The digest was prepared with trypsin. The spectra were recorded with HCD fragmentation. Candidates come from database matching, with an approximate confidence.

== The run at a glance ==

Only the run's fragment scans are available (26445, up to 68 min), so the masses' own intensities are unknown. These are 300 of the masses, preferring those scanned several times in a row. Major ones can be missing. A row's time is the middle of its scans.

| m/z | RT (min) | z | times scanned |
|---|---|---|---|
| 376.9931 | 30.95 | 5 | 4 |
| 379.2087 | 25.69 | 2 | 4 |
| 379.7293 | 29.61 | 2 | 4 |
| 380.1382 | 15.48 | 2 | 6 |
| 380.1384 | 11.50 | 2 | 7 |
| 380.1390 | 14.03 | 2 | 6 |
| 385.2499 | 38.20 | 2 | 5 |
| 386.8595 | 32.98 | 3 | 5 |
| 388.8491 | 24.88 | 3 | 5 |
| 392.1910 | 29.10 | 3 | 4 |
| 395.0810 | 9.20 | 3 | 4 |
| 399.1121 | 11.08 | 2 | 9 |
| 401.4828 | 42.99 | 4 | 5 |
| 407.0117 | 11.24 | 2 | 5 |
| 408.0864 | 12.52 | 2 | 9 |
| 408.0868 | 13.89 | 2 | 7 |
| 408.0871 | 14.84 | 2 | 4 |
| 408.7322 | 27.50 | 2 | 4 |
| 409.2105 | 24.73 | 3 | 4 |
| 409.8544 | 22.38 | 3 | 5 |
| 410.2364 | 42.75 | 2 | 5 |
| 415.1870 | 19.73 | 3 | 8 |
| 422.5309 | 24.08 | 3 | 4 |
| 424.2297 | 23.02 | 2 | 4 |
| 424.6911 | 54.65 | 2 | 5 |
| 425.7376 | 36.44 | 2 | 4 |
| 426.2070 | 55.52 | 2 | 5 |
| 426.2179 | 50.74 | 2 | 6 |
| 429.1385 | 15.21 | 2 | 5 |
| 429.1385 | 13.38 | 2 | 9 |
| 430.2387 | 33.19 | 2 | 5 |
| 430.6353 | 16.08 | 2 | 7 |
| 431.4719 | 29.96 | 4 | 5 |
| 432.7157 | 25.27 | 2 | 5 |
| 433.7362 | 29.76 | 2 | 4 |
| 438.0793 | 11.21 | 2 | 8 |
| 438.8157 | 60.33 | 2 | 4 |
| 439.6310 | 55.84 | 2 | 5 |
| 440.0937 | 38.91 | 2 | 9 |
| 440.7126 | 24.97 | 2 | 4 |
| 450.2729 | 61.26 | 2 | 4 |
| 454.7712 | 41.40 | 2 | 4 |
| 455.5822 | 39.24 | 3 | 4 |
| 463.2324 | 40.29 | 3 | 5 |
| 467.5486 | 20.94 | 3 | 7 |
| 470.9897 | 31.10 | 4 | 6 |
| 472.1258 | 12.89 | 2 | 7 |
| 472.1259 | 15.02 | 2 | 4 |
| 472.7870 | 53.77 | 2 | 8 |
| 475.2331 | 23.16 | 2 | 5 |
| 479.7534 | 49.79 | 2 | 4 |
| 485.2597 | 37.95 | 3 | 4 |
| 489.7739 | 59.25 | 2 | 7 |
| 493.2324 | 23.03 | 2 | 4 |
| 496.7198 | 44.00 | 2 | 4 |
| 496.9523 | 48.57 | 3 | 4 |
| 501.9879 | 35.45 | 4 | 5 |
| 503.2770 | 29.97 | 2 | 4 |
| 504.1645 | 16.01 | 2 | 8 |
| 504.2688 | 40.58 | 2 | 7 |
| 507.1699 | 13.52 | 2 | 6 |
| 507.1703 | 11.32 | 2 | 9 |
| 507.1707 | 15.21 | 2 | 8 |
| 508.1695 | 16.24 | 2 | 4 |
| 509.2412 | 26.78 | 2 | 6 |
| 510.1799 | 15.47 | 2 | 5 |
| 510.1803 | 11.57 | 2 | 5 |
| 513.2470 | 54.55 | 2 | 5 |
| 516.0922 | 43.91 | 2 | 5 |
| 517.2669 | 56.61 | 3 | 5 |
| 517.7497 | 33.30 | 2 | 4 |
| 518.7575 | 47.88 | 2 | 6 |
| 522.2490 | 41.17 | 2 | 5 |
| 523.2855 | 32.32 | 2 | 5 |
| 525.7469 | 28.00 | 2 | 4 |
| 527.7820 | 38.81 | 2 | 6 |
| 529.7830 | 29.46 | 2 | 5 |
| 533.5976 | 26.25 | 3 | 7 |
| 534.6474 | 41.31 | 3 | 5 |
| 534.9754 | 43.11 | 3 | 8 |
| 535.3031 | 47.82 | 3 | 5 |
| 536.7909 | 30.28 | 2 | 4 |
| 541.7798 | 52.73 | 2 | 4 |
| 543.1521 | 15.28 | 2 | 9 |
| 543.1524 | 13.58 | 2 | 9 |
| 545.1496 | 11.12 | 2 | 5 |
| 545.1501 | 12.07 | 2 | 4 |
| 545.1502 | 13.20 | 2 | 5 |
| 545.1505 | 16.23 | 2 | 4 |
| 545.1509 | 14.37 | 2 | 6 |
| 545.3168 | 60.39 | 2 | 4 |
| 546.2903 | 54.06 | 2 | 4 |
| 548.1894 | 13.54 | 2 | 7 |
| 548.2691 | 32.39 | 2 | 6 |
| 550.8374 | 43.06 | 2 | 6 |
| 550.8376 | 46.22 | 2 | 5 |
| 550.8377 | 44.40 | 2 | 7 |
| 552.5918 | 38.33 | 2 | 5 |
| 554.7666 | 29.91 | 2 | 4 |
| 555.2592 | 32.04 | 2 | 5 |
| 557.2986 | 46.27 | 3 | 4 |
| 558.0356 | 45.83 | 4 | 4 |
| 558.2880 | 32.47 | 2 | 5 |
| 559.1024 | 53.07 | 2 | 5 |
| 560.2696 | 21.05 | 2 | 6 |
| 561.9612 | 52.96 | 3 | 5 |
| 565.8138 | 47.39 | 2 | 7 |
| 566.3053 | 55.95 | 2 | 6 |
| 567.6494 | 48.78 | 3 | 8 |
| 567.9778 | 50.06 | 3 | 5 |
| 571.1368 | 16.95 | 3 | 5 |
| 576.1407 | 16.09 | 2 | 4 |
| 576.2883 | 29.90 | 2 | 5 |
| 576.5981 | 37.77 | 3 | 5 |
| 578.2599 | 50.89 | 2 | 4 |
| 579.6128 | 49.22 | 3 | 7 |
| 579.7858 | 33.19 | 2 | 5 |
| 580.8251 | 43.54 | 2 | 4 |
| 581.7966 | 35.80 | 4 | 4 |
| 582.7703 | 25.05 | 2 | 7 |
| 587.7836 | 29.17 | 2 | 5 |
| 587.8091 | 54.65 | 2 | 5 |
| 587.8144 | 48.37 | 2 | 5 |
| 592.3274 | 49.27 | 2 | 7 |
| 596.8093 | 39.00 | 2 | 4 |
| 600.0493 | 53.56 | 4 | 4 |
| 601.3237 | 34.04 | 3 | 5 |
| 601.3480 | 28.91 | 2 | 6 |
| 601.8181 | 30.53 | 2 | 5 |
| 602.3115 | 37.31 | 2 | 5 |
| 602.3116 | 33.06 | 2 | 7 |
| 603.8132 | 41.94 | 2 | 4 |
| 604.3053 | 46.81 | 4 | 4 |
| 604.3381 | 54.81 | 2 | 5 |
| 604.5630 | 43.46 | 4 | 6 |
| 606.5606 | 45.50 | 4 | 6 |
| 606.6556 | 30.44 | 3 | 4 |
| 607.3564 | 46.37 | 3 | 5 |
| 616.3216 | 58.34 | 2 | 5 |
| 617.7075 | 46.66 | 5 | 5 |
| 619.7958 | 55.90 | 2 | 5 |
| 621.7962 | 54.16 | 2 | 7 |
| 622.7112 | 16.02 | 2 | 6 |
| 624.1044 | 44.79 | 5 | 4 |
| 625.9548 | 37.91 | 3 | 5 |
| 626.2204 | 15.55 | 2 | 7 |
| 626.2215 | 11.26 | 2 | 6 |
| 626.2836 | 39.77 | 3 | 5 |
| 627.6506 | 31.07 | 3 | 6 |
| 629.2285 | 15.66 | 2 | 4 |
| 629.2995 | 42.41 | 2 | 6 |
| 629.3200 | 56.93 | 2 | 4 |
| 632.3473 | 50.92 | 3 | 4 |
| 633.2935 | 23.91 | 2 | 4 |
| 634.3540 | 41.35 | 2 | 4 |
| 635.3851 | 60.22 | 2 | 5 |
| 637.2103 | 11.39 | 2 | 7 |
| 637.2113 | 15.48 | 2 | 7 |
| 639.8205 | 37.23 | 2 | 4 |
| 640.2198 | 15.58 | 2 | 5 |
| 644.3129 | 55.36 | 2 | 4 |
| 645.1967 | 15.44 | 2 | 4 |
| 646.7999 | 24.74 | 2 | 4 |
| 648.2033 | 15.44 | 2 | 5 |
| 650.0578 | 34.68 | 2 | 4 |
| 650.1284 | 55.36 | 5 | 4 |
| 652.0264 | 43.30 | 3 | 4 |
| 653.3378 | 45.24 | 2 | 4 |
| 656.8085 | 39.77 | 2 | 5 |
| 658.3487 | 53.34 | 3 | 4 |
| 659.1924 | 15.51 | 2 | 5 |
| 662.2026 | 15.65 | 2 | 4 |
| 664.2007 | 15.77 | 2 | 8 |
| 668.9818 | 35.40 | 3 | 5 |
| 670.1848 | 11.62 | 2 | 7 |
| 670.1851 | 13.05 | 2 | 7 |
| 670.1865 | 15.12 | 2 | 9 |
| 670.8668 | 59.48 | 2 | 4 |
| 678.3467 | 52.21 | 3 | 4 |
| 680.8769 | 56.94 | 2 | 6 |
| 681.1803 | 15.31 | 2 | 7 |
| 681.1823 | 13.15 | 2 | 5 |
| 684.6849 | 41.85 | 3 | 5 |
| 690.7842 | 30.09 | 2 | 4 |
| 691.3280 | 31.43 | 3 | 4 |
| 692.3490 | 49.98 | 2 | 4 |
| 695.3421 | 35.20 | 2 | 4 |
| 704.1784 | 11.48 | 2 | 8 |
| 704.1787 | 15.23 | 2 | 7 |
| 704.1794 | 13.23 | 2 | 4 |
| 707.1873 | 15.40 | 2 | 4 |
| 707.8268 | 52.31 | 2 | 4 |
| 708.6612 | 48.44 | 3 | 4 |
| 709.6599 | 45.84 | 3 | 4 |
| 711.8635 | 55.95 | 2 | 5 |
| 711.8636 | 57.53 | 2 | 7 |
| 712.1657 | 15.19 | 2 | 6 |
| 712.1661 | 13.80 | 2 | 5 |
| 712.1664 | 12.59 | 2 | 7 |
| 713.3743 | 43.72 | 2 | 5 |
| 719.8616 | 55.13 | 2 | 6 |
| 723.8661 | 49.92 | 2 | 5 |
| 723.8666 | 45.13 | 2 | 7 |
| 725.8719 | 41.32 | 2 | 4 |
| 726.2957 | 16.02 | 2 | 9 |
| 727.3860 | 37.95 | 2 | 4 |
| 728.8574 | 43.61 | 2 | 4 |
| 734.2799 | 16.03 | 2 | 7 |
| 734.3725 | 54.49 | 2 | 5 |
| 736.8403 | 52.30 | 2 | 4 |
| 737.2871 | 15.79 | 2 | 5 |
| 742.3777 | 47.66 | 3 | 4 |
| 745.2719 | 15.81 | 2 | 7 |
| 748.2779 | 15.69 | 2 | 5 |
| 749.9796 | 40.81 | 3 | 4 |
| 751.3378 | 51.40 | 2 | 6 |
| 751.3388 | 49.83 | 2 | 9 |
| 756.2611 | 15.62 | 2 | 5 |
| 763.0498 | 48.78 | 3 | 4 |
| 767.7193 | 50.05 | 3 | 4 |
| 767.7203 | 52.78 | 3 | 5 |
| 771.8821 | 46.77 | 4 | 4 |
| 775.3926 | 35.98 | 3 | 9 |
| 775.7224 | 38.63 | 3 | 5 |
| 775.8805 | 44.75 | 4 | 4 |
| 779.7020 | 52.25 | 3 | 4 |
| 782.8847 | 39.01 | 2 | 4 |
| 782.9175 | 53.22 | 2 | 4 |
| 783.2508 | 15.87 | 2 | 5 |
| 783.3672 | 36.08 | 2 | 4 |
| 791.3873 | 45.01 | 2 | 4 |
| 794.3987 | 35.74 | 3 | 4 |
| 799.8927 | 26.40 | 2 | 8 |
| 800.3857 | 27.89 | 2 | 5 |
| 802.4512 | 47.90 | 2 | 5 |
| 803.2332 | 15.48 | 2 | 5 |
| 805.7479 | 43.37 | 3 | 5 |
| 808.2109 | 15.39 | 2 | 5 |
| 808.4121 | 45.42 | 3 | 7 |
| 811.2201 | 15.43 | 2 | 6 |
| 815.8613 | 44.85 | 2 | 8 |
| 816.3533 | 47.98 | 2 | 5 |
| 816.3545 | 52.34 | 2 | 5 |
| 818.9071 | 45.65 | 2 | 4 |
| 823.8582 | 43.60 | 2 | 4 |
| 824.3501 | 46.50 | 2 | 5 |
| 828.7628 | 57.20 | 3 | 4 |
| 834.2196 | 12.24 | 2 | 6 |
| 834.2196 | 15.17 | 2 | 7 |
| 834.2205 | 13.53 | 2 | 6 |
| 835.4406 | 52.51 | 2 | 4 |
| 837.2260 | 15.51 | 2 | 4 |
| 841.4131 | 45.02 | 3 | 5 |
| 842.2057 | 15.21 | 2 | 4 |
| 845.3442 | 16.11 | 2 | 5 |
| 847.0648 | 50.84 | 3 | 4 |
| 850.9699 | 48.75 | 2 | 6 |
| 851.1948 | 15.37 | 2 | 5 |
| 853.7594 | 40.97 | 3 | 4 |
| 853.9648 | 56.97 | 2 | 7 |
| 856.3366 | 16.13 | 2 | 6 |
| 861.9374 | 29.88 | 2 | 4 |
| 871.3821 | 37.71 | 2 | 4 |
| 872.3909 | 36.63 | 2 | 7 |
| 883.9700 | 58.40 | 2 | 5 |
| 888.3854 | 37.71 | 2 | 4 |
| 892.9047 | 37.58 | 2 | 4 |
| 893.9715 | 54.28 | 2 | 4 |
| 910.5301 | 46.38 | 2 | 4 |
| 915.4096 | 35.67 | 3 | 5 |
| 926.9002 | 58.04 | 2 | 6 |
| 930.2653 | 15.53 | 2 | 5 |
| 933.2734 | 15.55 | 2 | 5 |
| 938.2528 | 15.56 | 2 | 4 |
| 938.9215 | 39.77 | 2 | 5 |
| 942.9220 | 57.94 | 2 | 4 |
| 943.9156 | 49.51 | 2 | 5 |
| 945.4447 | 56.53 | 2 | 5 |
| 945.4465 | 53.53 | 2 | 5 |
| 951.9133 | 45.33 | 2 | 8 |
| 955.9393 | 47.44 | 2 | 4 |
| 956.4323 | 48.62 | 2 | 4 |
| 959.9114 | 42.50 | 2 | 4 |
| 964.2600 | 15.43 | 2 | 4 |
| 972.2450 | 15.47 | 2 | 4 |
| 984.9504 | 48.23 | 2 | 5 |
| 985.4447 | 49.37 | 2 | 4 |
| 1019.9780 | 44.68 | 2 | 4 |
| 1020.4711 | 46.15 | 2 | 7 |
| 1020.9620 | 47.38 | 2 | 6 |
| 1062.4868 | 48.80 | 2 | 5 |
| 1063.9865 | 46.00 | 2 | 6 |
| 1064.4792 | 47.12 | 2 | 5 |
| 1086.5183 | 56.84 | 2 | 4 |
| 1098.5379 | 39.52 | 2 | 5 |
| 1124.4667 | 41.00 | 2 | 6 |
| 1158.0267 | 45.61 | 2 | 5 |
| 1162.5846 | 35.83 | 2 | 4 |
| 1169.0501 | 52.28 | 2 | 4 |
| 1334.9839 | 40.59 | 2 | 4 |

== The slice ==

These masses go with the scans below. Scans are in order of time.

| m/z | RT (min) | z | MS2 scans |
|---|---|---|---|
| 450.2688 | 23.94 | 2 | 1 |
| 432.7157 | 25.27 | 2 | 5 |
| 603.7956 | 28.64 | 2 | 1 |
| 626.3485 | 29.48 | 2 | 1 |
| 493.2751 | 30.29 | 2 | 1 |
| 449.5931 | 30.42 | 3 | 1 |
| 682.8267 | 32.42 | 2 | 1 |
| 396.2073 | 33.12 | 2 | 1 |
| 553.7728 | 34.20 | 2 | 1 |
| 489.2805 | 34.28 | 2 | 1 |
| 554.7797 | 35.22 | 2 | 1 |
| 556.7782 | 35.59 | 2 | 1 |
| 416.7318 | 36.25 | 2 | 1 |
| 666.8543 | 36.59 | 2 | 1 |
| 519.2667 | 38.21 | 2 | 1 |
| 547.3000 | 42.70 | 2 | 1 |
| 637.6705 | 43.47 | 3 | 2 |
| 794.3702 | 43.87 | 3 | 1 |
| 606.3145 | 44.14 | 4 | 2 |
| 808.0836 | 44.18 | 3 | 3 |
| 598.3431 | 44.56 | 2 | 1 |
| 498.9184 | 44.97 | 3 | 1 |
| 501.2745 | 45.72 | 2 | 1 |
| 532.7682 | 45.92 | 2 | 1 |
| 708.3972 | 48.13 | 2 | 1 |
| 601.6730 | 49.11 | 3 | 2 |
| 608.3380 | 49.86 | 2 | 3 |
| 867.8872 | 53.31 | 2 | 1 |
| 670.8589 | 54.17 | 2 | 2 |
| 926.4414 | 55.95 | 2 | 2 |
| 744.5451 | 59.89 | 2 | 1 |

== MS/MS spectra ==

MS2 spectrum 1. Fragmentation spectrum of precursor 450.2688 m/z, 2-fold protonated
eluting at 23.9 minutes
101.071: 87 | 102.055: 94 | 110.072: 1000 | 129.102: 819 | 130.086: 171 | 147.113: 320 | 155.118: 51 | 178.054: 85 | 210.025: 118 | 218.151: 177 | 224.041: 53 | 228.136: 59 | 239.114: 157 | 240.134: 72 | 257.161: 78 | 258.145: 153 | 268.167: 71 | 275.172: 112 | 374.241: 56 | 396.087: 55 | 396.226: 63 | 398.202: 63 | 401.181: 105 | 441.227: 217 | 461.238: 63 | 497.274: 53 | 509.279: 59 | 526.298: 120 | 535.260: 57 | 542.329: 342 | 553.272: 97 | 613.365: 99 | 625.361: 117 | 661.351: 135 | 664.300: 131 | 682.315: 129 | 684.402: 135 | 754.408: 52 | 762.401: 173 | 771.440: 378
First choice: KSAAPAVQK
ID confidence: confident, 99%
Interpreted peaks:
- y1+, 147.113
- y2+, 275.172
- y3+, 374.241
- y5+, 542.329
- y6+, 613.365
- y7+, 684.402
- y8+, 771.440
- b5++, 228.136
- b6+, 526.298
- b7+, 625.361
- y1-H2O+, 129.102
- y1-NH3+, 130.086
- y2-H2O+, 257.161
- y2-NH3+, 258.145
- y8-NH3+, 754.408
- b6-NH3+, 509.279
- int. AAP, 240.134
- int. PAV, 268.167
- int. PAVQ, 396.226
- imm. Q, 101.071

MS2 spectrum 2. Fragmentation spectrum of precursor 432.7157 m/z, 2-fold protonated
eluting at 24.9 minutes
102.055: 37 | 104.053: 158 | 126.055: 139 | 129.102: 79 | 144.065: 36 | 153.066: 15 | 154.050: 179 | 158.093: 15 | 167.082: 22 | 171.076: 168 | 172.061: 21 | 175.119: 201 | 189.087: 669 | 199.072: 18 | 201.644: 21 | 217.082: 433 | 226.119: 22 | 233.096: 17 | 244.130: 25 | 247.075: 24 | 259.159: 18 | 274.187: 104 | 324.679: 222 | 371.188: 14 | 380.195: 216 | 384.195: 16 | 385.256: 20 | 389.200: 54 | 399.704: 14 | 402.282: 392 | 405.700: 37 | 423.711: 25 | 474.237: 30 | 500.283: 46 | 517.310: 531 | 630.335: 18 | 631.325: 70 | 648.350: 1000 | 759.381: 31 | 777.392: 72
First choice: SEMDKVR
ID confidence: confident, 99%
Interpreted peaks:
- y1+, 175.119
- y2+, 274.187
- y3+, 402.282
- y4+, 517.310
- y4++, 259.159
- y5+, 648.350
- y5++, 324.679
- y6+, 777.392
- y6++, 389.200
- b2+, 217.082
- y1-NH3+, 158.093
- y3-NH3+, 385.256
- y4-NH3+, 500.283
- y5-H2O+, 630.335
- y5-NH3+, 631.325
- y6-H2O+, 759.381
- y6-H2O++, 380.195
- b2-H2O+, 199.072
- a2+, 189.087
- p-H2O++, 423.711
- int. DK, 244.130
- int. MD, 247.075
- int. MDKV, 474.237
- imm. E, 102.055
- imm. M, 104.053

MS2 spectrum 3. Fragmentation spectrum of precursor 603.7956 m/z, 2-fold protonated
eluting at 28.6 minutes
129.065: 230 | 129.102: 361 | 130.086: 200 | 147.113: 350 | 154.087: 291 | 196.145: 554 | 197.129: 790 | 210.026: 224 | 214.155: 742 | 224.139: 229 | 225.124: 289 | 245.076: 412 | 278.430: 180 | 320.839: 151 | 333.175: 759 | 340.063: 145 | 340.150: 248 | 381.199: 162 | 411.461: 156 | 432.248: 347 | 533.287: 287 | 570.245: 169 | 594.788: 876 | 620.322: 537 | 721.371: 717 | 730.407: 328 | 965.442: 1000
First choice: QIDETSTVGEK
ID confidence: confident, 99%
Interpreted peaks:
- y1+, 147.113
- y3+, 333.175
- y4+, 432.248
- y5+, 533.287
- y6+, 620.322
- y7+, 721.371
- y9+, 965.442
- y1-H2O+, 129.102
- y1-NH3+, 130.086
- b2-H2O+, 224.139
- b2-NH3+, 225.124
- b3-NH3+, 340.150
- b5-NH3+, 570.245
- a2+, 214.155
- p-H2O++, 594.788
- int. DE, 245.076

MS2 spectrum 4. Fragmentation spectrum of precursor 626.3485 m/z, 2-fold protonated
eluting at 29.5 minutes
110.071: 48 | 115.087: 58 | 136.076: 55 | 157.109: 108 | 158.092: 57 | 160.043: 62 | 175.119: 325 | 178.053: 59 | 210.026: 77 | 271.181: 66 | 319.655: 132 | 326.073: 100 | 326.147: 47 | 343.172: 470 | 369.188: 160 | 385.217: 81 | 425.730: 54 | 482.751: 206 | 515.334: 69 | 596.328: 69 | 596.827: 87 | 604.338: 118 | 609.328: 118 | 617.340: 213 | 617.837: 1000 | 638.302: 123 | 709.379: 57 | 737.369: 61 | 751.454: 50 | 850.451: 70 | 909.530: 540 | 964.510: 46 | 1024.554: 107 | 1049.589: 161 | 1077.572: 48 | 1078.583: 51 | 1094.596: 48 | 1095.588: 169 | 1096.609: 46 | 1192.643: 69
First choice: RADGTHVINLR
ID confidence: confident, 99%
Interpreted peaks:
- y1+, 175.119
- y4+, 515.334
- y6+, 751.454
- y8+, 909.530
- y9+, 1024.554
- y10+, 1095.588
- b3+, 343.172
- b6+, 638.302
- b6++, 319.655
- b7+, 737.369
- b7++, 369.188
- b8+, 850.451
- b8++, 425.730
- b9++, 482.751
- b10+, 1077.572
- y1-H2O+, 157.109
- y1-NH3+, 158.092
- y2-NH3+, 271.181
- y3-NH3+, 385.217
- b3-NH3+, 326.147
- a7+, 709.379
- a10+, 1049.589
- p-H2O++, 617.340
- p-NH3++, 617.837
- imm. H, 110.071
- b10+ iso1, 1078.583

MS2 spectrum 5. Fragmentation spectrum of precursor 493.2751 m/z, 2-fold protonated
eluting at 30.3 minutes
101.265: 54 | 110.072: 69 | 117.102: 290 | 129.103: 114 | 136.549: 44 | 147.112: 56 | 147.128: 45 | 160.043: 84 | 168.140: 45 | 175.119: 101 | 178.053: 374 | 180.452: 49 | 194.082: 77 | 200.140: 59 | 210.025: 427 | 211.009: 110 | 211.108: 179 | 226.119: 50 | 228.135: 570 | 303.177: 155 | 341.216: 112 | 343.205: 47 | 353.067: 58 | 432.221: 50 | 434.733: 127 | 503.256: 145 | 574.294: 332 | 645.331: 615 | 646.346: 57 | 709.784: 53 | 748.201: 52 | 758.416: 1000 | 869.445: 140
First choice: VQLAAAEQR
ID confidence: confident, 99%
Interpreted peaks:
- y1+, 175.119
- y2+, 303.177
- y3+, 432.221
- y4+, 503.256
- y5+, 574.294
- y6+, 645.331
- y7+, 758.416
- b2+, 228.135
- b3+, 341.216
- y8-NH3+, 869.445
- y8-H2O++, 434.733
- b2-NH3+, 211.108
- a2+, 200.140

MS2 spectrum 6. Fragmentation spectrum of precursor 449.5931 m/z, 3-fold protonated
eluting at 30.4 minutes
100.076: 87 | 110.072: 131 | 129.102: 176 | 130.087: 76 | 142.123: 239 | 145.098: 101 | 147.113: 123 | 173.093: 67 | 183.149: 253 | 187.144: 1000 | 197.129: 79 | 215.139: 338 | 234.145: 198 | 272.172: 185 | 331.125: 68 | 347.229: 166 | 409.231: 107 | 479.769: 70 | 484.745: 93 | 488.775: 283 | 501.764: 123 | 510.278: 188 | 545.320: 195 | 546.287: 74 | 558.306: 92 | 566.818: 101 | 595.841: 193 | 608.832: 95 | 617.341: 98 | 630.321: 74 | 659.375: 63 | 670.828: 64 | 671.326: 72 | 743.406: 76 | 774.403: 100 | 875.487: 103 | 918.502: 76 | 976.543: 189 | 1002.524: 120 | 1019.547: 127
First choice: ITITNDKGR(cit)LSK
ID confidence: probable, 85%
Interpreted peaks:
- y1+, 147.113
- y2+, 234.145
- y3+, 347.229
- y8+, 918.502
- y9+, 1019.547
- y9++, 510.278
- y10++, 566.818
- y11++, 617.341
- b2+, 215.139
- y1-H2O+, 129.102
- y1-NH3+, 130.087
- y9-NH3+, 1002.524
- y9-NH3++, 501.764
- y10-NH3++, 558.306
- y11-NH3++, 608.832
- b2-H2O+, 197.129
- a2+, 187.144
- int. TND, 331.125

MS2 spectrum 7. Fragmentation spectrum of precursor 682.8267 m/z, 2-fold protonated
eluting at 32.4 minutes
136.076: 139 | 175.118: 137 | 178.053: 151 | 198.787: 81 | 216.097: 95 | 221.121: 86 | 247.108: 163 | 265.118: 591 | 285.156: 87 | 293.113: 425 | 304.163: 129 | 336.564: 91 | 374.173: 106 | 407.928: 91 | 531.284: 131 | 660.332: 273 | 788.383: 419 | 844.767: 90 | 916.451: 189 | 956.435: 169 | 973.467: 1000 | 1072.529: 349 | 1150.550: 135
First choice: EYVGQQENLER
ID confidence: confident, 99%
Interpreted peaks:
- y1+, 175.118
- y2+, 304.163
- y4+, 531.284
- y5+, 660.332
- y6+, 788.383
- y7+, 916.451
- y8+, 973.467
- y9+, 1072.529
- b2+, 293.113
- y8-NH3+, 956.435
- b3-H2O+, 374.173
- a2+, 265.118
- int. VGQ, 285.156
- imm. Y, 136.076

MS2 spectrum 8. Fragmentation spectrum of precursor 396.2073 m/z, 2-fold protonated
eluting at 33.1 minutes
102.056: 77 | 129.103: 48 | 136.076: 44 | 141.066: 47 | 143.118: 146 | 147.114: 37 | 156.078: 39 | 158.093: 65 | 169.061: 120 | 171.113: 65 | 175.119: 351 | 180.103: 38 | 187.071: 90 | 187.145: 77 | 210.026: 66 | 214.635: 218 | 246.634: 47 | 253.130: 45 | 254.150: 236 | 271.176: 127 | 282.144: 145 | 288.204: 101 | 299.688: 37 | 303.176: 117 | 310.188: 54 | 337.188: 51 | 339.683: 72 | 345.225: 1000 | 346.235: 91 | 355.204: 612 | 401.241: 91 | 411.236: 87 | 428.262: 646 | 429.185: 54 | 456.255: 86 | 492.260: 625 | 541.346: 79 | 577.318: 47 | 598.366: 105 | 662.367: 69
First choice: EGIM(ox)GLR
ID confidence: confident, 99%
Interpreted peaks:
- y1+, 175.119
- y2+, 288.204
- y3+, 345.225
- y4+, 492.260
- y4++, 246.634
- y5++, 303.176
- y6+, 662.367
- b2+, 187.071
- y1-NH3+, 158.093
- y2-NH3+, 271.176
- y4-CH4SO+, 428.262
- y4-CH4SO++, 214.635
- y5-CH4SO+, 541.346
- y6-CH4SO+, 598.366
- b2-H2O+, 169.061
- b3-H2O+, 282.144
- b4-H2O+, 429.185
- a1+, 102.056
- int. GI-CO, 143.118
- int. GI, 171.113

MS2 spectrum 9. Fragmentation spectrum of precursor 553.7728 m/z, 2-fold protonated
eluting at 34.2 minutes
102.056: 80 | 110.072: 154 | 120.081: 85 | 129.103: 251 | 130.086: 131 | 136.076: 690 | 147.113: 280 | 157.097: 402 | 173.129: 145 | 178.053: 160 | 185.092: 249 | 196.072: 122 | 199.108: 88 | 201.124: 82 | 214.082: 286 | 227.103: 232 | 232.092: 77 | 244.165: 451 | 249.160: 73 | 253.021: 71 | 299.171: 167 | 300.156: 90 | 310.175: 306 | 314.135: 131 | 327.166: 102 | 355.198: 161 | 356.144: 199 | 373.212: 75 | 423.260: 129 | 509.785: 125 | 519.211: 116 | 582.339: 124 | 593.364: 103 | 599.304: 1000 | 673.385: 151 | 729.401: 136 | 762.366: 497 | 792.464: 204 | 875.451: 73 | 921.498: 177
First choice: GSSLYPEEPK
ID confidence: confident, 99%
Interpreted peaks:
- y1+, 147.113
- y2+, 244.165
- y3+, 373.212
- y5+, 599.304
- y5++, 300.156
- y6+, 762.366
- y7+, 875.451
- b3+, 232.092
- y1-H2O+, 129.103
- y1-NH3+, 130.086
- y3-H2O+, 355.198
- b3-H2O+, 214.082
- b4-H2O+, 327.166
- int. SL-CO, 173.129
- int. PE-CO, 199.108
- int. SL, 201.124
- int. PE, 227.103
- int. PEE, 356.144
- int. YPEE, 519.211
- imm. E, 102.056
- imm. Y, 136.076
Likely also present: SPEAQAVIYK, 2+, precursor 553.30. Ions: b2+ 185.092, y2+ 310.175, b3+ 314.135, y3+ 423.260, y5+ 593.364, y7+ 792.464

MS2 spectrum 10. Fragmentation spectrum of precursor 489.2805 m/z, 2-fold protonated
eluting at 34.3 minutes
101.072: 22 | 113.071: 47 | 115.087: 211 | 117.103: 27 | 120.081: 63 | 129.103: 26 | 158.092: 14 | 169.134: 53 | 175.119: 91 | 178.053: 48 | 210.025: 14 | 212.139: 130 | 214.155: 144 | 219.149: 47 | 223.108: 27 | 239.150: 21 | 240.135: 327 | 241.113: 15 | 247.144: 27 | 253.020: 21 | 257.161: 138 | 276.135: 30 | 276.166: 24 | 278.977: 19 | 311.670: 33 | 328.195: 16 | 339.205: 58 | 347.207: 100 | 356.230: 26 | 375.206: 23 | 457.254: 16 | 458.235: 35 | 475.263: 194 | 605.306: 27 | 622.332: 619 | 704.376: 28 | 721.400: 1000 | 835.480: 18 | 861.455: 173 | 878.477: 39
First choice: VR(cit)VFQATR
ID confidence: probable, 90%
Interpreted peaks:
- y1+, 175.119
- y2+, 276.166
- y3+, 347.207
- y4+, 475.263
- y5+, 622.332
- y5++, 311.670
- y6+, 721.400
- y7+, 878.477
- b2+, 257.161
- b3+, 356.230
- y1-NH3+, 158.092
- y4-H2O+, 457.254
- y4-NH3+, 458.235
- y5-NH3+, 605.306
- y6-NH3+, 704.376
- y7-NH3+, 861.455
- b2-H2O+, 239.150
- b2-NH3+, 240.135
- b3-NH3+, 339.205
- int. VF-CO, 219.149
- int. VF, 247.144
- int. FQ, 276.135
- int. VFQ, 375.206
- imm. Q, 101.072
- imm. F, 120.081

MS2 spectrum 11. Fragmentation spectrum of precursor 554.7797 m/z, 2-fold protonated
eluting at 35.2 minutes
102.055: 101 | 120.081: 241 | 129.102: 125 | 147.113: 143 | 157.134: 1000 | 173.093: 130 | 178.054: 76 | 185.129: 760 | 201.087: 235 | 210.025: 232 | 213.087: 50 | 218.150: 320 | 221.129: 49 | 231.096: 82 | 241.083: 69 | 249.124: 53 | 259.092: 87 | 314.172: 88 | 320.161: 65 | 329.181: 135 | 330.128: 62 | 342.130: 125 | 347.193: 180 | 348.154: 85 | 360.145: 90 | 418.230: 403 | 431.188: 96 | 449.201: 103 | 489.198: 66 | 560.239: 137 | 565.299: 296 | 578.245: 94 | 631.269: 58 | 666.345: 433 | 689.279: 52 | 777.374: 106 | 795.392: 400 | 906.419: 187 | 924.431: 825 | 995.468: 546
First choice: LAEETFAEAK
ID confidence: confident, 99%
Interpreted peaks:
- y1+, 147.113
- y2+, 218.150
- y3+, 347.193
- y4+, 418.230
- y5+, 565.299
- y6+, 666.345
- y7+, 795.392
- y8+, 924.431
- y9+, 995.468
- b2+, 185.129
- b3+, 314.172
- y1-H2O+, 129.102
- y3-H2O+, 329.181
- y7-H2O+, 777.374
- y8-H2O+, 906.419
- a2+, 157.134
- int. AE-CO, 173.093
- int. AE, 201.087
- int. ET-H2O, 213.087
- int. TF-CO, 221.129
- int. ET, 231.096
- int. EE-H2O, 241.083
- int. TF, 249.124
- int. EE, 259.092
- int. TFA, 320.161
- int. AEE, 330.128
- int. FAE, 348.154
- int. ETFA, 449.201
- imm. E, 102.055
- imm. F, 120.081

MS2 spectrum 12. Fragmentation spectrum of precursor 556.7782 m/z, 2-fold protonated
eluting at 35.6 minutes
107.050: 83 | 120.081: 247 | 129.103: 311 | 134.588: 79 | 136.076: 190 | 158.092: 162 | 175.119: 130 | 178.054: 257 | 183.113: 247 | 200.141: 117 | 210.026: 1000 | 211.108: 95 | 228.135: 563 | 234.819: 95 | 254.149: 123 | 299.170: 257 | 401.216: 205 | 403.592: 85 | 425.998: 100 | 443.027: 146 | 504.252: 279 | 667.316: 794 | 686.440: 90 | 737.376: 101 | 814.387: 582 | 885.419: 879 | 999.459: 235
First choice: LNAFYNQSR
ID confidence: confident, 99%
Interpreted peaks:
- y1+, 175.119
- y4+, 504.252
- y5+, 667.316
- y6+, 814.387
- y7+, 885.419
- y8+, 999.459
- b2+, 228.135
- b3+, 299.170
- y1-NH3+, 158.092
- b2-NH3+, 211.108
- a2+, 200.141
- imm. F, 120.081
- imm. Y, 136.076

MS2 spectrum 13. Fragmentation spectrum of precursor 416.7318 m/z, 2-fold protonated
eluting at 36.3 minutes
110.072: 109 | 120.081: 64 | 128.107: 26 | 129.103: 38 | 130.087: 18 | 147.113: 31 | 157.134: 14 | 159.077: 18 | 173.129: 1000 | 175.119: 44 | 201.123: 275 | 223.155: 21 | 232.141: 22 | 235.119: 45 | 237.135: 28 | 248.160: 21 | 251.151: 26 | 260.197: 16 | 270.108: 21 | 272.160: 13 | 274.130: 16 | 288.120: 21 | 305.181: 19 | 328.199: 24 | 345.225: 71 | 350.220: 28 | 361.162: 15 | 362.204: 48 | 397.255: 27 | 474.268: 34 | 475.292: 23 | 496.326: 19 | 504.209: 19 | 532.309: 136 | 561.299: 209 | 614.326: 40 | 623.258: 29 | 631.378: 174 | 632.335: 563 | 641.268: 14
First choice: SLASELGR
ID confidence: confident, 99%
Interpreted peaks:
- y1+, 175.119
- y2+, 232.141
- y3+, 345.225
- y4+, 474.268
- y5+, 561.299
- y6+, 632.335
- b2+, 201.123
- b3+, 272.160
- y3-NH3+, 328.199
- y6-H2O+, 614.326
- a2+, 173.129
- int. AS, 159.077
- int. ASE-H2O, 270.108
- int. ASE, 288.120

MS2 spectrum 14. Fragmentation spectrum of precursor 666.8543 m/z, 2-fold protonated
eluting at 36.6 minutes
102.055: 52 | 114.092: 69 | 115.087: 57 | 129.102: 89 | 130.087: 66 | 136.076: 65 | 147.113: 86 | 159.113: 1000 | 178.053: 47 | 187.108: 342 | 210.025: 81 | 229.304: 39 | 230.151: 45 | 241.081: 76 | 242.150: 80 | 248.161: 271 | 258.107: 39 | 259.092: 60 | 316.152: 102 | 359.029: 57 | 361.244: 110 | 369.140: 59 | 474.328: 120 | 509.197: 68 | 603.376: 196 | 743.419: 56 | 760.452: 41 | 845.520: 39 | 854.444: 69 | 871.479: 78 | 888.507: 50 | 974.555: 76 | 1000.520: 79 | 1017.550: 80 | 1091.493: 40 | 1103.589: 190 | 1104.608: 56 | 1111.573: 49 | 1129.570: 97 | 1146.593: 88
First choice: SVEEQR(cit)ELLTK
ID confidence: probable, 90%
Interpreted peaks:
- y1+, 147.113
- y2+, 248.161
- y3+, 361.244
- y4+, 474.328
- y5+, 603.376
- y6+, 760.452
- y7+, 888.507
- y8+, 1017.550
- y9+, 1146.593
- b2+, 187.108
- b3+, 316.152
- y1-H2O+, 129.102
- y1-NH3+, 130.087
- y2-H2O+, 230.151
- y6-NH3+, 743.419
- y7-NH3+, 871.479
- y8-NH3+, 1000.520
- y9-NH3+, 1129.570
- a2+, 159.113
- int. EE-H2O, 241.081
- int. EQ, 258.107
- int. EE, 259.092
- imm. E, 102.055

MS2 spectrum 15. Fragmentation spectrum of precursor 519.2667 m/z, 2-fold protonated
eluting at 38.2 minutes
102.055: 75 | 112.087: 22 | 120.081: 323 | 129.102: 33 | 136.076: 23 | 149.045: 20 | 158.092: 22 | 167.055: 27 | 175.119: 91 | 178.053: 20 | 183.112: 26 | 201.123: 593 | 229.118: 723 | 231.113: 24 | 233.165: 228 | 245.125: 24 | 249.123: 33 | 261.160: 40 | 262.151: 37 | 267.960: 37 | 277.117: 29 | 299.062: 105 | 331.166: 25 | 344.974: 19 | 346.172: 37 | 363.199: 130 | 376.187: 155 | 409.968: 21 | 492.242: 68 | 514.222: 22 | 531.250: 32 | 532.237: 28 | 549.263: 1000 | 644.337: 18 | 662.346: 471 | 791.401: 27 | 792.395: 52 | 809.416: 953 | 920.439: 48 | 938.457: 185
First choice: VEFIGETSR
ID confidence: confident, 99%
Interpreted peaks:
- y1+, 175.119
- y2+, 262.151
- y3+, 363.199
- y4+, 492.242
- y5+, 549.263
- y6+, 662.346
- y7+, 809.416
- y8+, 938.457
- b2+, 229.118
- b3+, 376.187
- y1-NH3+, 158.092
- y2-NH3+, 245.125
- y3-NH3+, 346.172
- y5-H2O+, 531.250
- y5-NH3+, 532.237
- y6-H2O+, 644.337
- y7-H2O+, 791.401
- y7-NH3+, 792.395
- y8-H2O+, 920.439
- a2+, 201.123
- int. FI-CO, 233.165
- int. EF-CO, 249.123
- int. FI, 261.160
- int. EF, 277.117
- imm. E, 102.055
- imm. R-NH3, 112.087
- imm. F, 120.081

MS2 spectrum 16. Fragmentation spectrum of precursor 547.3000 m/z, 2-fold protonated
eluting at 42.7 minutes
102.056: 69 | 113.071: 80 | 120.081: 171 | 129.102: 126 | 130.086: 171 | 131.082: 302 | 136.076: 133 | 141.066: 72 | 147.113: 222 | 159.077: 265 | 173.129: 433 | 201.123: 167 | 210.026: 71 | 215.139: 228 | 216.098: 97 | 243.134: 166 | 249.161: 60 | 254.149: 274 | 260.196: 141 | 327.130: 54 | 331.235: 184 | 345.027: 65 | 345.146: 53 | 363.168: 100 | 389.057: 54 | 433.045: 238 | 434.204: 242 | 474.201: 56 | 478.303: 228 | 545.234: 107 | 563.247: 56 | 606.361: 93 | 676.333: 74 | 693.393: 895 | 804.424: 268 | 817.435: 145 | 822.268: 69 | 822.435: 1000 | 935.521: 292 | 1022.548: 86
First choice: ASLESQFAIK
ID confidence: confident, 99%
Interpreted peaks:
- y1+, 147.113
- y2+, 260.196
- y3+, 331.235
- y4+, 478.303
- y5+, 606.361
- y6+, 693.393
- y7+, 822.435
- y8+, 935.521
- y9+, 1022.548
- b2+, 159.077
- y1-H2O+, 129.102
- y1-NH3+, 130.086
- y7-H2O+, 804.424
- b2-H2O+, 141.066
- b3-H2O+, 254.149
- a2+, 131.082
- int. SL-CO, 173.129
- int. SL, 201.123
- int. LE-CO, 215.139
- int. SQ, 216.098
- int. LE, 243.134
- int. SQF, 363.168
- int. SQFA, 434.204
- imm. E, 102.056
- imm. F, 120.081

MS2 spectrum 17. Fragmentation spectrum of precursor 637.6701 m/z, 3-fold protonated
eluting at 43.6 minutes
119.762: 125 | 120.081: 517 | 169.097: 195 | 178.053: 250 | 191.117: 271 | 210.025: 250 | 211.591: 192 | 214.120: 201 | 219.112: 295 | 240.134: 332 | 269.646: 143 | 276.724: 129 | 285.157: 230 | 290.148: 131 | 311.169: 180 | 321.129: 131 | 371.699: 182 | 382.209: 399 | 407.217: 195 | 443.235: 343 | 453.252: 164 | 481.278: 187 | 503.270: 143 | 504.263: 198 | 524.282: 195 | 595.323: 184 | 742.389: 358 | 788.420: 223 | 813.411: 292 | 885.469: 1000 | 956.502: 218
First choice: FAAAAAPAAAAAAPAAAAVEEK
ID confidence: probable, 90%
Interpreted peaks:
- y4+, 504.263
- y8+, 788.420
- y9+, 885.469
- y9++, 443.235
- y10+, 956.502
- b2+, 219.112
- b3+, 290.148
- b6+, 503.270
- b9+, 742.389
- b10+, 813.411
- a2+, 191.117
- int. AP, 169.097
- int. AAA, 214.120
- int. AAP, 240.134
- int. AAAA, 285.157
- int. AAAP, 311.169
- int. PAAAA, 382.209
- int. PAAAAV, 481.278
- imm. F, 120.081

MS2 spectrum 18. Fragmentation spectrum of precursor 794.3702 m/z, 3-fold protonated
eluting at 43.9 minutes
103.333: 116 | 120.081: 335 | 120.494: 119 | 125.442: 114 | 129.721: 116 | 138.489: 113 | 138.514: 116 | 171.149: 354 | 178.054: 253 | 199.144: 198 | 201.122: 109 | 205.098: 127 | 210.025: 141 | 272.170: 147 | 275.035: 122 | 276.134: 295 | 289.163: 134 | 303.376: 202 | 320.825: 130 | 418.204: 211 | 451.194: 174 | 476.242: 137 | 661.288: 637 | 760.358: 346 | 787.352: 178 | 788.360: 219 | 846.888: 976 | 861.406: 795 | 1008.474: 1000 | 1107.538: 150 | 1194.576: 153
First choice: VVDDASEAPGTGSSVFTVNEEGGR with an M+1 precursor
ID confidence: probable, 90%
Interpreted peaks:
- y3+, 289.163
- y4+, 418.204
- y6+, 661.288
- y7+, 760.358
- y8+, 861.406
- y9+, 1008.474
- y10+, 1107.538
- y11+, 1194.576
- b2+, 199.144
- b8+, 787.352
- a2+, 171.149
- p-NH3+++, 788.360
- int. TV, 201.122
- imm. F, 120.081

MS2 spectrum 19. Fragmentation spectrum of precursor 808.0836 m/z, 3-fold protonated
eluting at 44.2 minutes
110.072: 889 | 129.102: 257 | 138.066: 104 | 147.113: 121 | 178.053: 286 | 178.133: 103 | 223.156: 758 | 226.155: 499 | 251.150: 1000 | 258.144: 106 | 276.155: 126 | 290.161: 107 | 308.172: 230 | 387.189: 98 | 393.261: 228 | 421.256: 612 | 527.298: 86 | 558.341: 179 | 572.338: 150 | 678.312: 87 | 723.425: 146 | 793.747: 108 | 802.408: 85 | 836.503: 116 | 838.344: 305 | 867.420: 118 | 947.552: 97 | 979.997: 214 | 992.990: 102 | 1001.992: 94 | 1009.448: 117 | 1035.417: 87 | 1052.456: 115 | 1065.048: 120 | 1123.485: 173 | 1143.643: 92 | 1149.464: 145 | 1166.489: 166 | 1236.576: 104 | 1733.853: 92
First choice: HLGIPKPFGPVINGR(cit)C(cam)C(cam)LEEK
ID confidence: probable, 90%
Interpreted peaks:
- y1+, 147.113
- y2+, 276.155
- y5+, 678.312
- y6+, 838.344
- y8+, 1052.456
- y9+, 1166.489
- b2+, 251.150
- b3+, 308.172
- b4+, 421.256
- b9+, 947.552
- b11++, 572.338
- y1-H2O+, 129.102
- y2-H2O+, 258.144
- y3-H2O+, 387.189
- y8-NH3+, 1035.417
- y9-NH3+, 1149.464
- y17-NH3++, 992.990
- b3-H2O+, 290.161
- b19-H2O++, 1065.048
- a2+, 223.156
- a4+, 393.261
- p-NH3+++, 802.408
- int. PK, 226.155
- int. PKPFG, 527.298
- imm. H, 110.072

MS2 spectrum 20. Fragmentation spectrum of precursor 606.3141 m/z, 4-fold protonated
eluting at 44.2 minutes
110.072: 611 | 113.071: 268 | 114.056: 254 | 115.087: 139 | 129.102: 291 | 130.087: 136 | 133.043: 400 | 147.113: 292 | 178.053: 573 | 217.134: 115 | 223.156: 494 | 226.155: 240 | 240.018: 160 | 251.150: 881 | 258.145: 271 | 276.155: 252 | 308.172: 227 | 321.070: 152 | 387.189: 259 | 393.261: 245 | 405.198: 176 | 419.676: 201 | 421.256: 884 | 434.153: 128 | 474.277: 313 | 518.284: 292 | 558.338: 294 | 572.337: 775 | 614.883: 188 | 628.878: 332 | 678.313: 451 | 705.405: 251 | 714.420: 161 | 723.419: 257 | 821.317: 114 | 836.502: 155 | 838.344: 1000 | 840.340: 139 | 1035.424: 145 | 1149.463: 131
The same neutral mass as scan 19, in a different charge state and at about the same time. A modification may sit on another residue here, which would move the fragments between the two sites. Shared peaks include scan 19's b2+, b3+, b4+, b11++, y1+, y2+, y5+ and y6+.
First choice: HLGIPKPFGPVIN(deam)GRC(cam)C(cam)LEEK
ID confidence: probable, 90%
Interpreted peaks:
- y1+, 147.113
- y2+, 276.155
- y3+, 405.198
- y4+, 518.284
- y5+, 678.313
- y6+, 838.344
- y6++, 419.676
- b2+, 251.150
- b3+, 308.172
- b4+, 421.256
- b9++, 474.277
- b11++, 572.337
- b12++, 628.878
- y1-H2O+, 129.102
- y1-NH3+, 130.087
- y2-H2O+, 258.145
- y3-H2O+, 387.189
- y6-NH3+, 821.317
- y9-NH3+, 1149.463
- a2+, 223.156
- a4+, 393.261
- int. PK, 226.155
- int. C(cam)C(cam), 321.070
- int. C(cam)C(cam)L, 434.153
- imm. H, 110.072
- imm. C(cam), 133.043

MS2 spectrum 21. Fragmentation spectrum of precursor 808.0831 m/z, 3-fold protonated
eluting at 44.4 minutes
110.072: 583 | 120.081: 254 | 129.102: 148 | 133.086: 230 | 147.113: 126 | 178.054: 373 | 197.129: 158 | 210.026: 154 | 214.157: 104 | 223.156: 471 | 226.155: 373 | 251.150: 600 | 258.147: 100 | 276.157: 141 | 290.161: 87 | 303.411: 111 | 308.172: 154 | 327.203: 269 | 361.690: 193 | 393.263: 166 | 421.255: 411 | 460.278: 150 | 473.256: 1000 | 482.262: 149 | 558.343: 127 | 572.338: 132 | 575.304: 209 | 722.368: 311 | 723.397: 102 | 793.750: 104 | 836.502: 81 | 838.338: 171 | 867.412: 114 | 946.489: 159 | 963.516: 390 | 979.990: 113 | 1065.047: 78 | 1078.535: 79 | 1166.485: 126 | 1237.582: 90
The same neutral mass as scan 20, in a different charge state and at about the same time. A modification may sit on another residue here, which would move the fragments between the two sites. Shared peaks include that scan's b2+, b3+, b4+, b11++, y1+, y2+ and y6+.
First choice: HLGIPKPFGPVINGR(cit)C(cam)C(cam)LEEK
ID confidence: likely, 75%
Close rivals: HLGIPKPFGPVIN(deam)GRC(cam)C(cam)LEEK (unlikely, 10%)
Interpreted peaks, assuming the first:
- y1+, 147.113
- y2+, 276.157
- y6+, 838.338
- y9+, 1166.485
- b2+, 251.150
- b3+, 308.172
- b4+, 421.255
- b11++, 572.338
- y1-H2O+, 129.102
- y2-H2O+, 258.147
- b3-H2O+, 290.161
- b19-H2O++, 1065.047
- a2+, 223.156
- a4+, 393.263
- int. VIN, 327.203
- imm. H, 110.072
- imm. F, 120.081

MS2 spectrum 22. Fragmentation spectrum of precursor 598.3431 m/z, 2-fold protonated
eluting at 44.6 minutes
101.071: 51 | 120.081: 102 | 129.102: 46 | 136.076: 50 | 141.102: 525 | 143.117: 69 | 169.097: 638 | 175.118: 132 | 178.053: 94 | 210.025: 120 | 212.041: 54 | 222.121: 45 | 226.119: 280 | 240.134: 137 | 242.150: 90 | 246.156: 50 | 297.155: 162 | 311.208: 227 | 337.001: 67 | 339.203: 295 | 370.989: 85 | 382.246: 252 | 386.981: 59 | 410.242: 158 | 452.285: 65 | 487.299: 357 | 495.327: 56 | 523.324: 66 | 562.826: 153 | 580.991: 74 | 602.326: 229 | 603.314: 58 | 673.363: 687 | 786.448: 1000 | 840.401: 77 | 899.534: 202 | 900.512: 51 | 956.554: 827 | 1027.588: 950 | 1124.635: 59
First choice: APAGLLADQLAR
ID confidence: confident, 99%
Interpreted peaks:
- y1+, 175.118
- y2+, 246.156
- y4+, 487.299
- y5+, 602.326
- y6+, 673.363
- y7+, 786.448
- y8+, 899.534
- y9+, 956.554
- y10+, 1027.588
- y11+, 1124.635
- y11++, 562.826
- b2+, 169.097
- b3+, 240.134
- b4+, 297.155
- b5+, 410.242
- b6+, 523.324
- b3-H2O+, 222.121
- a2+, 141.102
- a5+, 382.246
- a6+, 495.327
- int. PAG, 226.119
- int. QL, 242.150
- int. PAGL, 339.203
- int. PAGLL, 452.285
- imm. Q, 101.071

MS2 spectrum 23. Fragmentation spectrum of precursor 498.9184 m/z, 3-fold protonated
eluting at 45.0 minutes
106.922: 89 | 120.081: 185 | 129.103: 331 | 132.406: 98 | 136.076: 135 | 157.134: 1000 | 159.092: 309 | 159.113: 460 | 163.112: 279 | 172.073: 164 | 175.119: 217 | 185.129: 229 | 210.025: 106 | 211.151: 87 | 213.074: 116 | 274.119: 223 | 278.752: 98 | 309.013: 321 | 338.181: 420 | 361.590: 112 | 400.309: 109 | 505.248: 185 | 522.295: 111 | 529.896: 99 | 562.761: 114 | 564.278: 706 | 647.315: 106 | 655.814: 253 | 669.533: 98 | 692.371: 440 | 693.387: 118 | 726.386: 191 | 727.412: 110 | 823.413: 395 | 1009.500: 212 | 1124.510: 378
First choice: ALSVDWMKPEYR
ID confidence: confident, 99%
Interpreted peaks:
- y1+, 175.119
- y2+, 338.181
- y4+, 564.278
- y5+, 692.371
- y6+, 823.413
- y7+, 1009.500
- y7++, 505.248
- y8+, 1124.510
- y8++, 562.761
- y10++, 655.814
- b2+, 185.129
- a2+, 157.134
- imm. Y, 136.076
- imm. W, 159.092

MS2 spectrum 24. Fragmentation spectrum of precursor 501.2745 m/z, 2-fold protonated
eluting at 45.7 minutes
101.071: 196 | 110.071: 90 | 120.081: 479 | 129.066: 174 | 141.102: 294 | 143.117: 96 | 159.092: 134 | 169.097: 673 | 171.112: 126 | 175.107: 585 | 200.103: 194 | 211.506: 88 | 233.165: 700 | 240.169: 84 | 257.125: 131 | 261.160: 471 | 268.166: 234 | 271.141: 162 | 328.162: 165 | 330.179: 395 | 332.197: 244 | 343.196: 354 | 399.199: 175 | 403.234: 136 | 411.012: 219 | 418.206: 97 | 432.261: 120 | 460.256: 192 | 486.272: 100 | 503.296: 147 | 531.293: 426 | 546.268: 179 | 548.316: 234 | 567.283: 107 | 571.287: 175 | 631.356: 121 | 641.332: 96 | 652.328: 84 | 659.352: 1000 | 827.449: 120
First choice: LFAAGAQPAVG
ID confidence: confident, 99%
Interpreted peaks:
- y2+, 175.107
- y4+, 343.196
- b2+, 261.160
- b3+, 332.197
- b4+, 403.234
- b5+, 460.256
- b6+, 531.293
- b7+, 659.352
- b9+, 827.449
- a2+, 233.165
- a5+, 432.261
- a6+, 503.296
- a7+, 631.356
- int. AG, 129.066
- int. PA-CO, 141.102
- int. AV-CO, 143.117
- int. PA, 169.097
- int. AV, 171.112
- int. AQ, 200.103
- int. GAQ, 257.125
- int. PAV, 268.166
- int. AAGA, 271.141
- int. AGAQ, 328.162
- imm. Q, 101.071
- imm. F, 120.081

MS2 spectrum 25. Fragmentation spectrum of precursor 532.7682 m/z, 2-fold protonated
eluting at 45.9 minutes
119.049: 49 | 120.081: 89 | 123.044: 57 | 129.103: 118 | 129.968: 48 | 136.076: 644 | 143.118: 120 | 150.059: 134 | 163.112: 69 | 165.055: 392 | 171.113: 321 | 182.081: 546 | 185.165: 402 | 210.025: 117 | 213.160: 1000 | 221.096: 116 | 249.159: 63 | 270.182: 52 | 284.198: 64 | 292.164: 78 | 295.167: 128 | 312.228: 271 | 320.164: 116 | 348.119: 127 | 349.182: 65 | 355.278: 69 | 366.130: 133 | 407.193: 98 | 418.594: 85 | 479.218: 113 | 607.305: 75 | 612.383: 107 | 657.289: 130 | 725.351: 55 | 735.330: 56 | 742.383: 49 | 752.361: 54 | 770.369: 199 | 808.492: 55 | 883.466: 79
First choice: YKDSYLLY
ID confidence: confident, 98%
Interpreted peaks:
- y1+, 182.081
- y2+, 295.167
- b2+, 292.164
- b3+, 407.193
- b5+, 657.289
- b6+, 770.369
- b7+, 883.466
- b6-H2O+, 752.361
- a6+, 742.383
- int. DSY-H2O, 348.119
- int. DSY, 366.130
- int. DSYL, 479.218
- imm. Y, 136.076

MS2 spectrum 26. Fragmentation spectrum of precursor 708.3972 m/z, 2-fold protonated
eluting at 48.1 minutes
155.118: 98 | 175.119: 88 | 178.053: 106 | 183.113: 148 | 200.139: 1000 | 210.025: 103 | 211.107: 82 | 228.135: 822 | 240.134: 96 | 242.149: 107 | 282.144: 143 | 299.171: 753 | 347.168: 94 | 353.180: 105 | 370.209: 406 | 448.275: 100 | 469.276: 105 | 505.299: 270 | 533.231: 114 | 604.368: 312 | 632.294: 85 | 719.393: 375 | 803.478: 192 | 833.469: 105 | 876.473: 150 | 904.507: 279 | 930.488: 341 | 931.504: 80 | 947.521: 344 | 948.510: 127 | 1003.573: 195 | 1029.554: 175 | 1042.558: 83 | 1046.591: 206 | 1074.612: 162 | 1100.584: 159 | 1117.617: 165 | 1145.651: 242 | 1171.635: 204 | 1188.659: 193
First choice: NLAAVAR(cit)DVGSTIK
ID confidence: probable, 90%
Interpreted peaks:
- y4+, 448.275
- y5+, 505.299
- y6+, 604.368
- y7+, 719.393
- y8+, 876.473
- y9+, 947.521
- y10+, 1046.591
- y11+, 1117.617
- y12+, 1188.659
- b2+, 228.135
- b3+, 299.171
- b4+, 370.209
- b5+, 469.276
- y9-NH3+, 930.488
- y10-NH3+, 1029.554
- y11-NH3+, 1100.584
- y12-NH3+, 1171.635
- b2-NH3+, 211.107
- b3-NH3+, 282.144
- b4-NH3+, 353.180
- a2+, 200.139
- int. AAV, 242.149

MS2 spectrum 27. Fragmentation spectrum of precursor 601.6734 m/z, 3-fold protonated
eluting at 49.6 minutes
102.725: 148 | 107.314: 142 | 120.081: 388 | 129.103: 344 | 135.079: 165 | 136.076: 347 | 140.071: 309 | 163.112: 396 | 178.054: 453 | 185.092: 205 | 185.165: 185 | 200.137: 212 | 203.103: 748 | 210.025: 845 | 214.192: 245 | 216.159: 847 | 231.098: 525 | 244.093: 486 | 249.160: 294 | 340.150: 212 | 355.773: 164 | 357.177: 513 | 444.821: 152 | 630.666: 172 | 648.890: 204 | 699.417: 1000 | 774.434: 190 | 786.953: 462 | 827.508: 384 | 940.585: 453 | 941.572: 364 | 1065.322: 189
First choice: TEYLENIIKPSLINR
ID confidence: probable, 90%
Interpreted peaks:
- y6+, 699.417
- y7+, 827.508
- y8+, 940.585
- y11++, 648.890
- y13++, 786.953
- b2+, 231.098
- a2+, 203.103
- int. LEN, 357.177
- imm. Y, 136.076

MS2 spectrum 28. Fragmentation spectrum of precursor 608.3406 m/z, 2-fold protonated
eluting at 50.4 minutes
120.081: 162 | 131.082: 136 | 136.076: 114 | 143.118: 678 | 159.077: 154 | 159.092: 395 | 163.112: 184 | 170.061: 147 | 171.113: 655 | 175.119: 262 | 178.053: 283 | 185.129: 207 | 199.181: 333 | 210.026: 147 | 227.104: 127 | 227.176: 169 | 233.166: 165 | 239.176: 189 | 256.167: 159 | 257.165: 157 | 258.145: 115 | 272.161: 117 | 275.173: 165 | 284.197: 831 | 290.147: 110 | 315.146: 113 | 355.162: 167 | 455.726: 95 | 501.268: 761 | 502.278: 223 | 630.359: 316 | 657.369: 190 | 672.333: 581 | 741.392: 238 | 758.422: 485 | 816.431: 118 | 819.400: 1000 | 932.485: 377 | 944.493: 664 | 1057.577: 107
First choice: GILLFGNPEQK
ID confidence: confident, 99%
Interpreted peaks:
- y2+, 275.173
- y4+, 501.268
- y6+, 672.333
- y7+, 819.400
- y8+, 932.485
- b2+, 171.113
- b3+, 284.197
- y2-NH3+, 258.145
- a2+, 143.118
- int. IL-CO, 199.181
- int. PE, 227.104
- int. IL, 227.176
- int. PEQ, 355.162
- imm. F, 120.081

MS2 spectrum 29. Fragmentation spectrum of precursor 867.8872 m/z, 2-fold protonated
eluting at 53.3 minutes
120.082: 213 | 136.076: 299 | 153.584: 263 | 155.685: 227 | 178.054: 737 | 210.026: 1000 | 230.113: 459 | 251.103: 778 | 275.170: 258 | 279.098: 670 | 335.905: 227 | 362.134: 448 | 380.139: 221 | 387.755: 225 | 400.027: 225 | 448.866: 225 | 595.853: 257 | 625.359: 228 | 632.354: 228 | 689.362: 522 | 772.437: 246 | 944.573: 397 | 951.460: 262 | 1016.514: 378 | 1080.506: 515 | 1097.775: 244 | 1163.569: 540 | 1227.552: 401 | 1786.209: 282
First choice: DYTQFEDFGPM(ox)LQK
ID confidence: confident, 99%
Interpreted peaks:
- y2+, 275.170
- y5+, 632.354
- y6+, 689.362
- y8+, 951.460
- y9+, 1080.506
- y10+, 1227.552
- b2+, 279.098
- b3+, 380.139
- y7-CH4SO+, 772.437
- y10-CH4SO+, 1163.569
- b3-H2O+, 362.134
- a2+, 251.103
- int. TQ, 230.113
- imm. F, 120.082
- imm. Y, 136.076

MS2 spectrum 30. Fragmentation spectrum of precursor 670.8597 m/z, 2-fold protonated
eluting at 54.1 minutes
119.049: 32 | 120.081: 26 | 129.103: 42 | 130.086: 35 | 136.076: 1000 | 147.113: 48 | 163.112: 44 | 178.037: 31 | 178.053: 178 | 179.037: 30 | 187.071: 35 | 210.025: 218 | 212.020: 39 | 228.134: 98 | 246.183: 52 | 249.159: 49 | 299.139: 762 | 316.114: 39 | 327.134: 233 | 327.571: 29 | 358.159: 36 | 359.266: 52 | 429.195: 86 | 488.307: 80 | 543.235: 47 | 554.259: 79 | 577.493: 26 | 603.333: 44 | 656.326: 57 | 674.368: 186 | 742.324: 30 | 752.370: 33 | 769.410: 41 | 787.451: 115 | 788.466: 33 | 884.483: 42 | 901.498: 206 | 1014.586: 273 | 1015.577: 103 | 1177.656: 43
First choice: YYLNLADELVK
ID confidence: confident, 99%
Interpreted peaks:
- y1+, 147.113
- y2+, 246.183
- y3+, 359.266
- y4+, 488.307
- y5+, 603.333
- y6+, 674.368
- y7+, 787.451
- y8+, 901.498
- y9+, 1014.586
- y10+, 1177.656
- b2+, 327.134
- b4+, 554.259
- y1-H2O+, 129.103
- y1-NH3+, 130.086
- y8-NH3+, 884.483
- a2+, 299.139
- int. AD, 187.071
- int. LN, 228.134
- int. ADE, 316.114
- int. DEL, 358.159
- int. LADE, 429.195
- imm. Y, 136.076

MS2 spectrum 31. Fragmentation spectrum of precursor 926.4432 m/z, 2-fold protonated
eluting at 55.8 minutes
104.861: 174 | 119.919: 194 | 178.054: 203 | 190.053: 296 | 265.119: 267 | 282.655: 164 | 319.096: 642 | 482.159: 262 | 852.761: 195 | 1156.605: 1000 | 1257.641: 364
First choice: (ac)-M(ox)EYITPENEIALSGAR
ID confidence: probable, 90%
Interpreted peaks:
- y11+, 1156.605
- y12+, 1257.641
- b1+, 190.053
- b2+, 319.096
- b3+, 482.159

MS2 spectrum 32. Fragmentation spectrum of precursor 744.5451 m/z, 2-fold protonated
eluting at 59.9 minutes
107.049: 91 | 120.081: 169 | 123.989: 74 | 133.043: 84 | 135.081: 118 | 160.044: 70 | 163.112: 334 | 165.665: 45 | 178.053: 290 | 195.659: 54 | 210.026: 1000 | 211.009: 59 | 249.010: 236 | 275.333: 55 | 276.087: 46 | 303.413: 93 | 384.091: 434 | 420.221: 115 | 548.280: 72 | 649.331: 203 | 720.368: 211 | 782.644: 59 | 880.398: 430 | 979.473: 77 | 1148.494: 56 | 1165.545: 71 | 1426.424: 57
First choice: none found
Seems to contain ions of: DGFGASGSC(cam)EVDAVC(cam)ATQSGTR, 3+, precursor 744.65. Ions: y4+ 420.221, y5+ 548.280, y6+ 649.331, y7+ 720.368, y8+ 880.398

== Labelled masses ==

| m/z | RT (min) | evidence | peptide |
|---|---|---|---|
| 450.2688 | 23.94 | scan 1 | KSAAPAVQK |
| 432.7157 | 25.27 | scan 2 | SEMDKVR |
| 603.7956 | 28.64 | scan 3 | QIDETSTVGEK |
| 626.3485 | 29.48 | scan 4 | RADGTHVINLR |
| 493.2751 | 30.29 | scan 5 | VQLAAAEQR |
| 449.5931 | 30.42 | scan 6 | ITITNDKGR(cit)LSK |
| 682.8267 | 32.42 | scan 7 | EYVGQQENLER |
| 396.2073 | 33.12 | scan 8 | EGIM(ox)GLR |
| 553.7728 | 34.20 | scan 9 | GSSLYPEEPK |
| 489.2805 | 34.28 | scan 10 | VR(cit)VFQATR |
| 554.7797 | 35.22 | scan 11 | LAEETFAEAK |
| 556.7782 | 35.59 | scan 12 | LNAFYNQSR |
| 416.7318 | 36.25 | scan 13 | SLASELGR |
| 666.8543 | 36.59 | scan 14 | SVEEQR(cit)ELLTK |
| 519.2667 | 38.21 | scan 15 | VEFIGETSR |
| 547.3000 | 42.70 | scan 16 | ASLESQFAIK |
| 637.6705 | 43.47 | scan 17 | FAAAAAPAAAAAAPAAAAVEEK |
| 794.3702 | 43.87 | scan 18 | VVDDASEAPGTGSSVFTVNEEGGR with an M+1 precursor |
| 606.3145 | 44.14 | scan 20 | HLGIPKPFGPVIN(deam)GRC(cam)C(cam)LEEK |
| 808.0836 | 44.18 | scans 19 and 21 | HLGIPKPFGPVINGR(cit)C(cam)C(cam)LEEK |
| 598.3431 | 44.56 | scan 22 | APAGLLADQLAR |
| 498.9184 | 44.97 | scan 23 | ALSVDWMKPEYR |
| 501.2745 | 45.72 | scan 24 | LFAAGAQPAVG |
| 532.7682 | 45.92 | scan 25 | YKDSYLLY |
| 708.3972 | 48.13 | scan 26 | NLAAVAR(cit)DVGSTIK |
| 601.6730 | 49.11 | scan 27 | TEYLENIIKPSLINR |
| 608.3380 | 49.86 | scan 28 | GILLFGNPEQK |
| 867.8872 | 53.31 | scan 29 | DYTQFEDFGPM(ox)LQK |
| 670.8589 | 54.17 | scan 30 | YYLNLADELVK |
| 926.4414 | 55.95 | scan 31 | (ac)-M(ox)EYITPENEIALSGAR |
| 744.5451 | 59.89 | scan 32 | not assigned |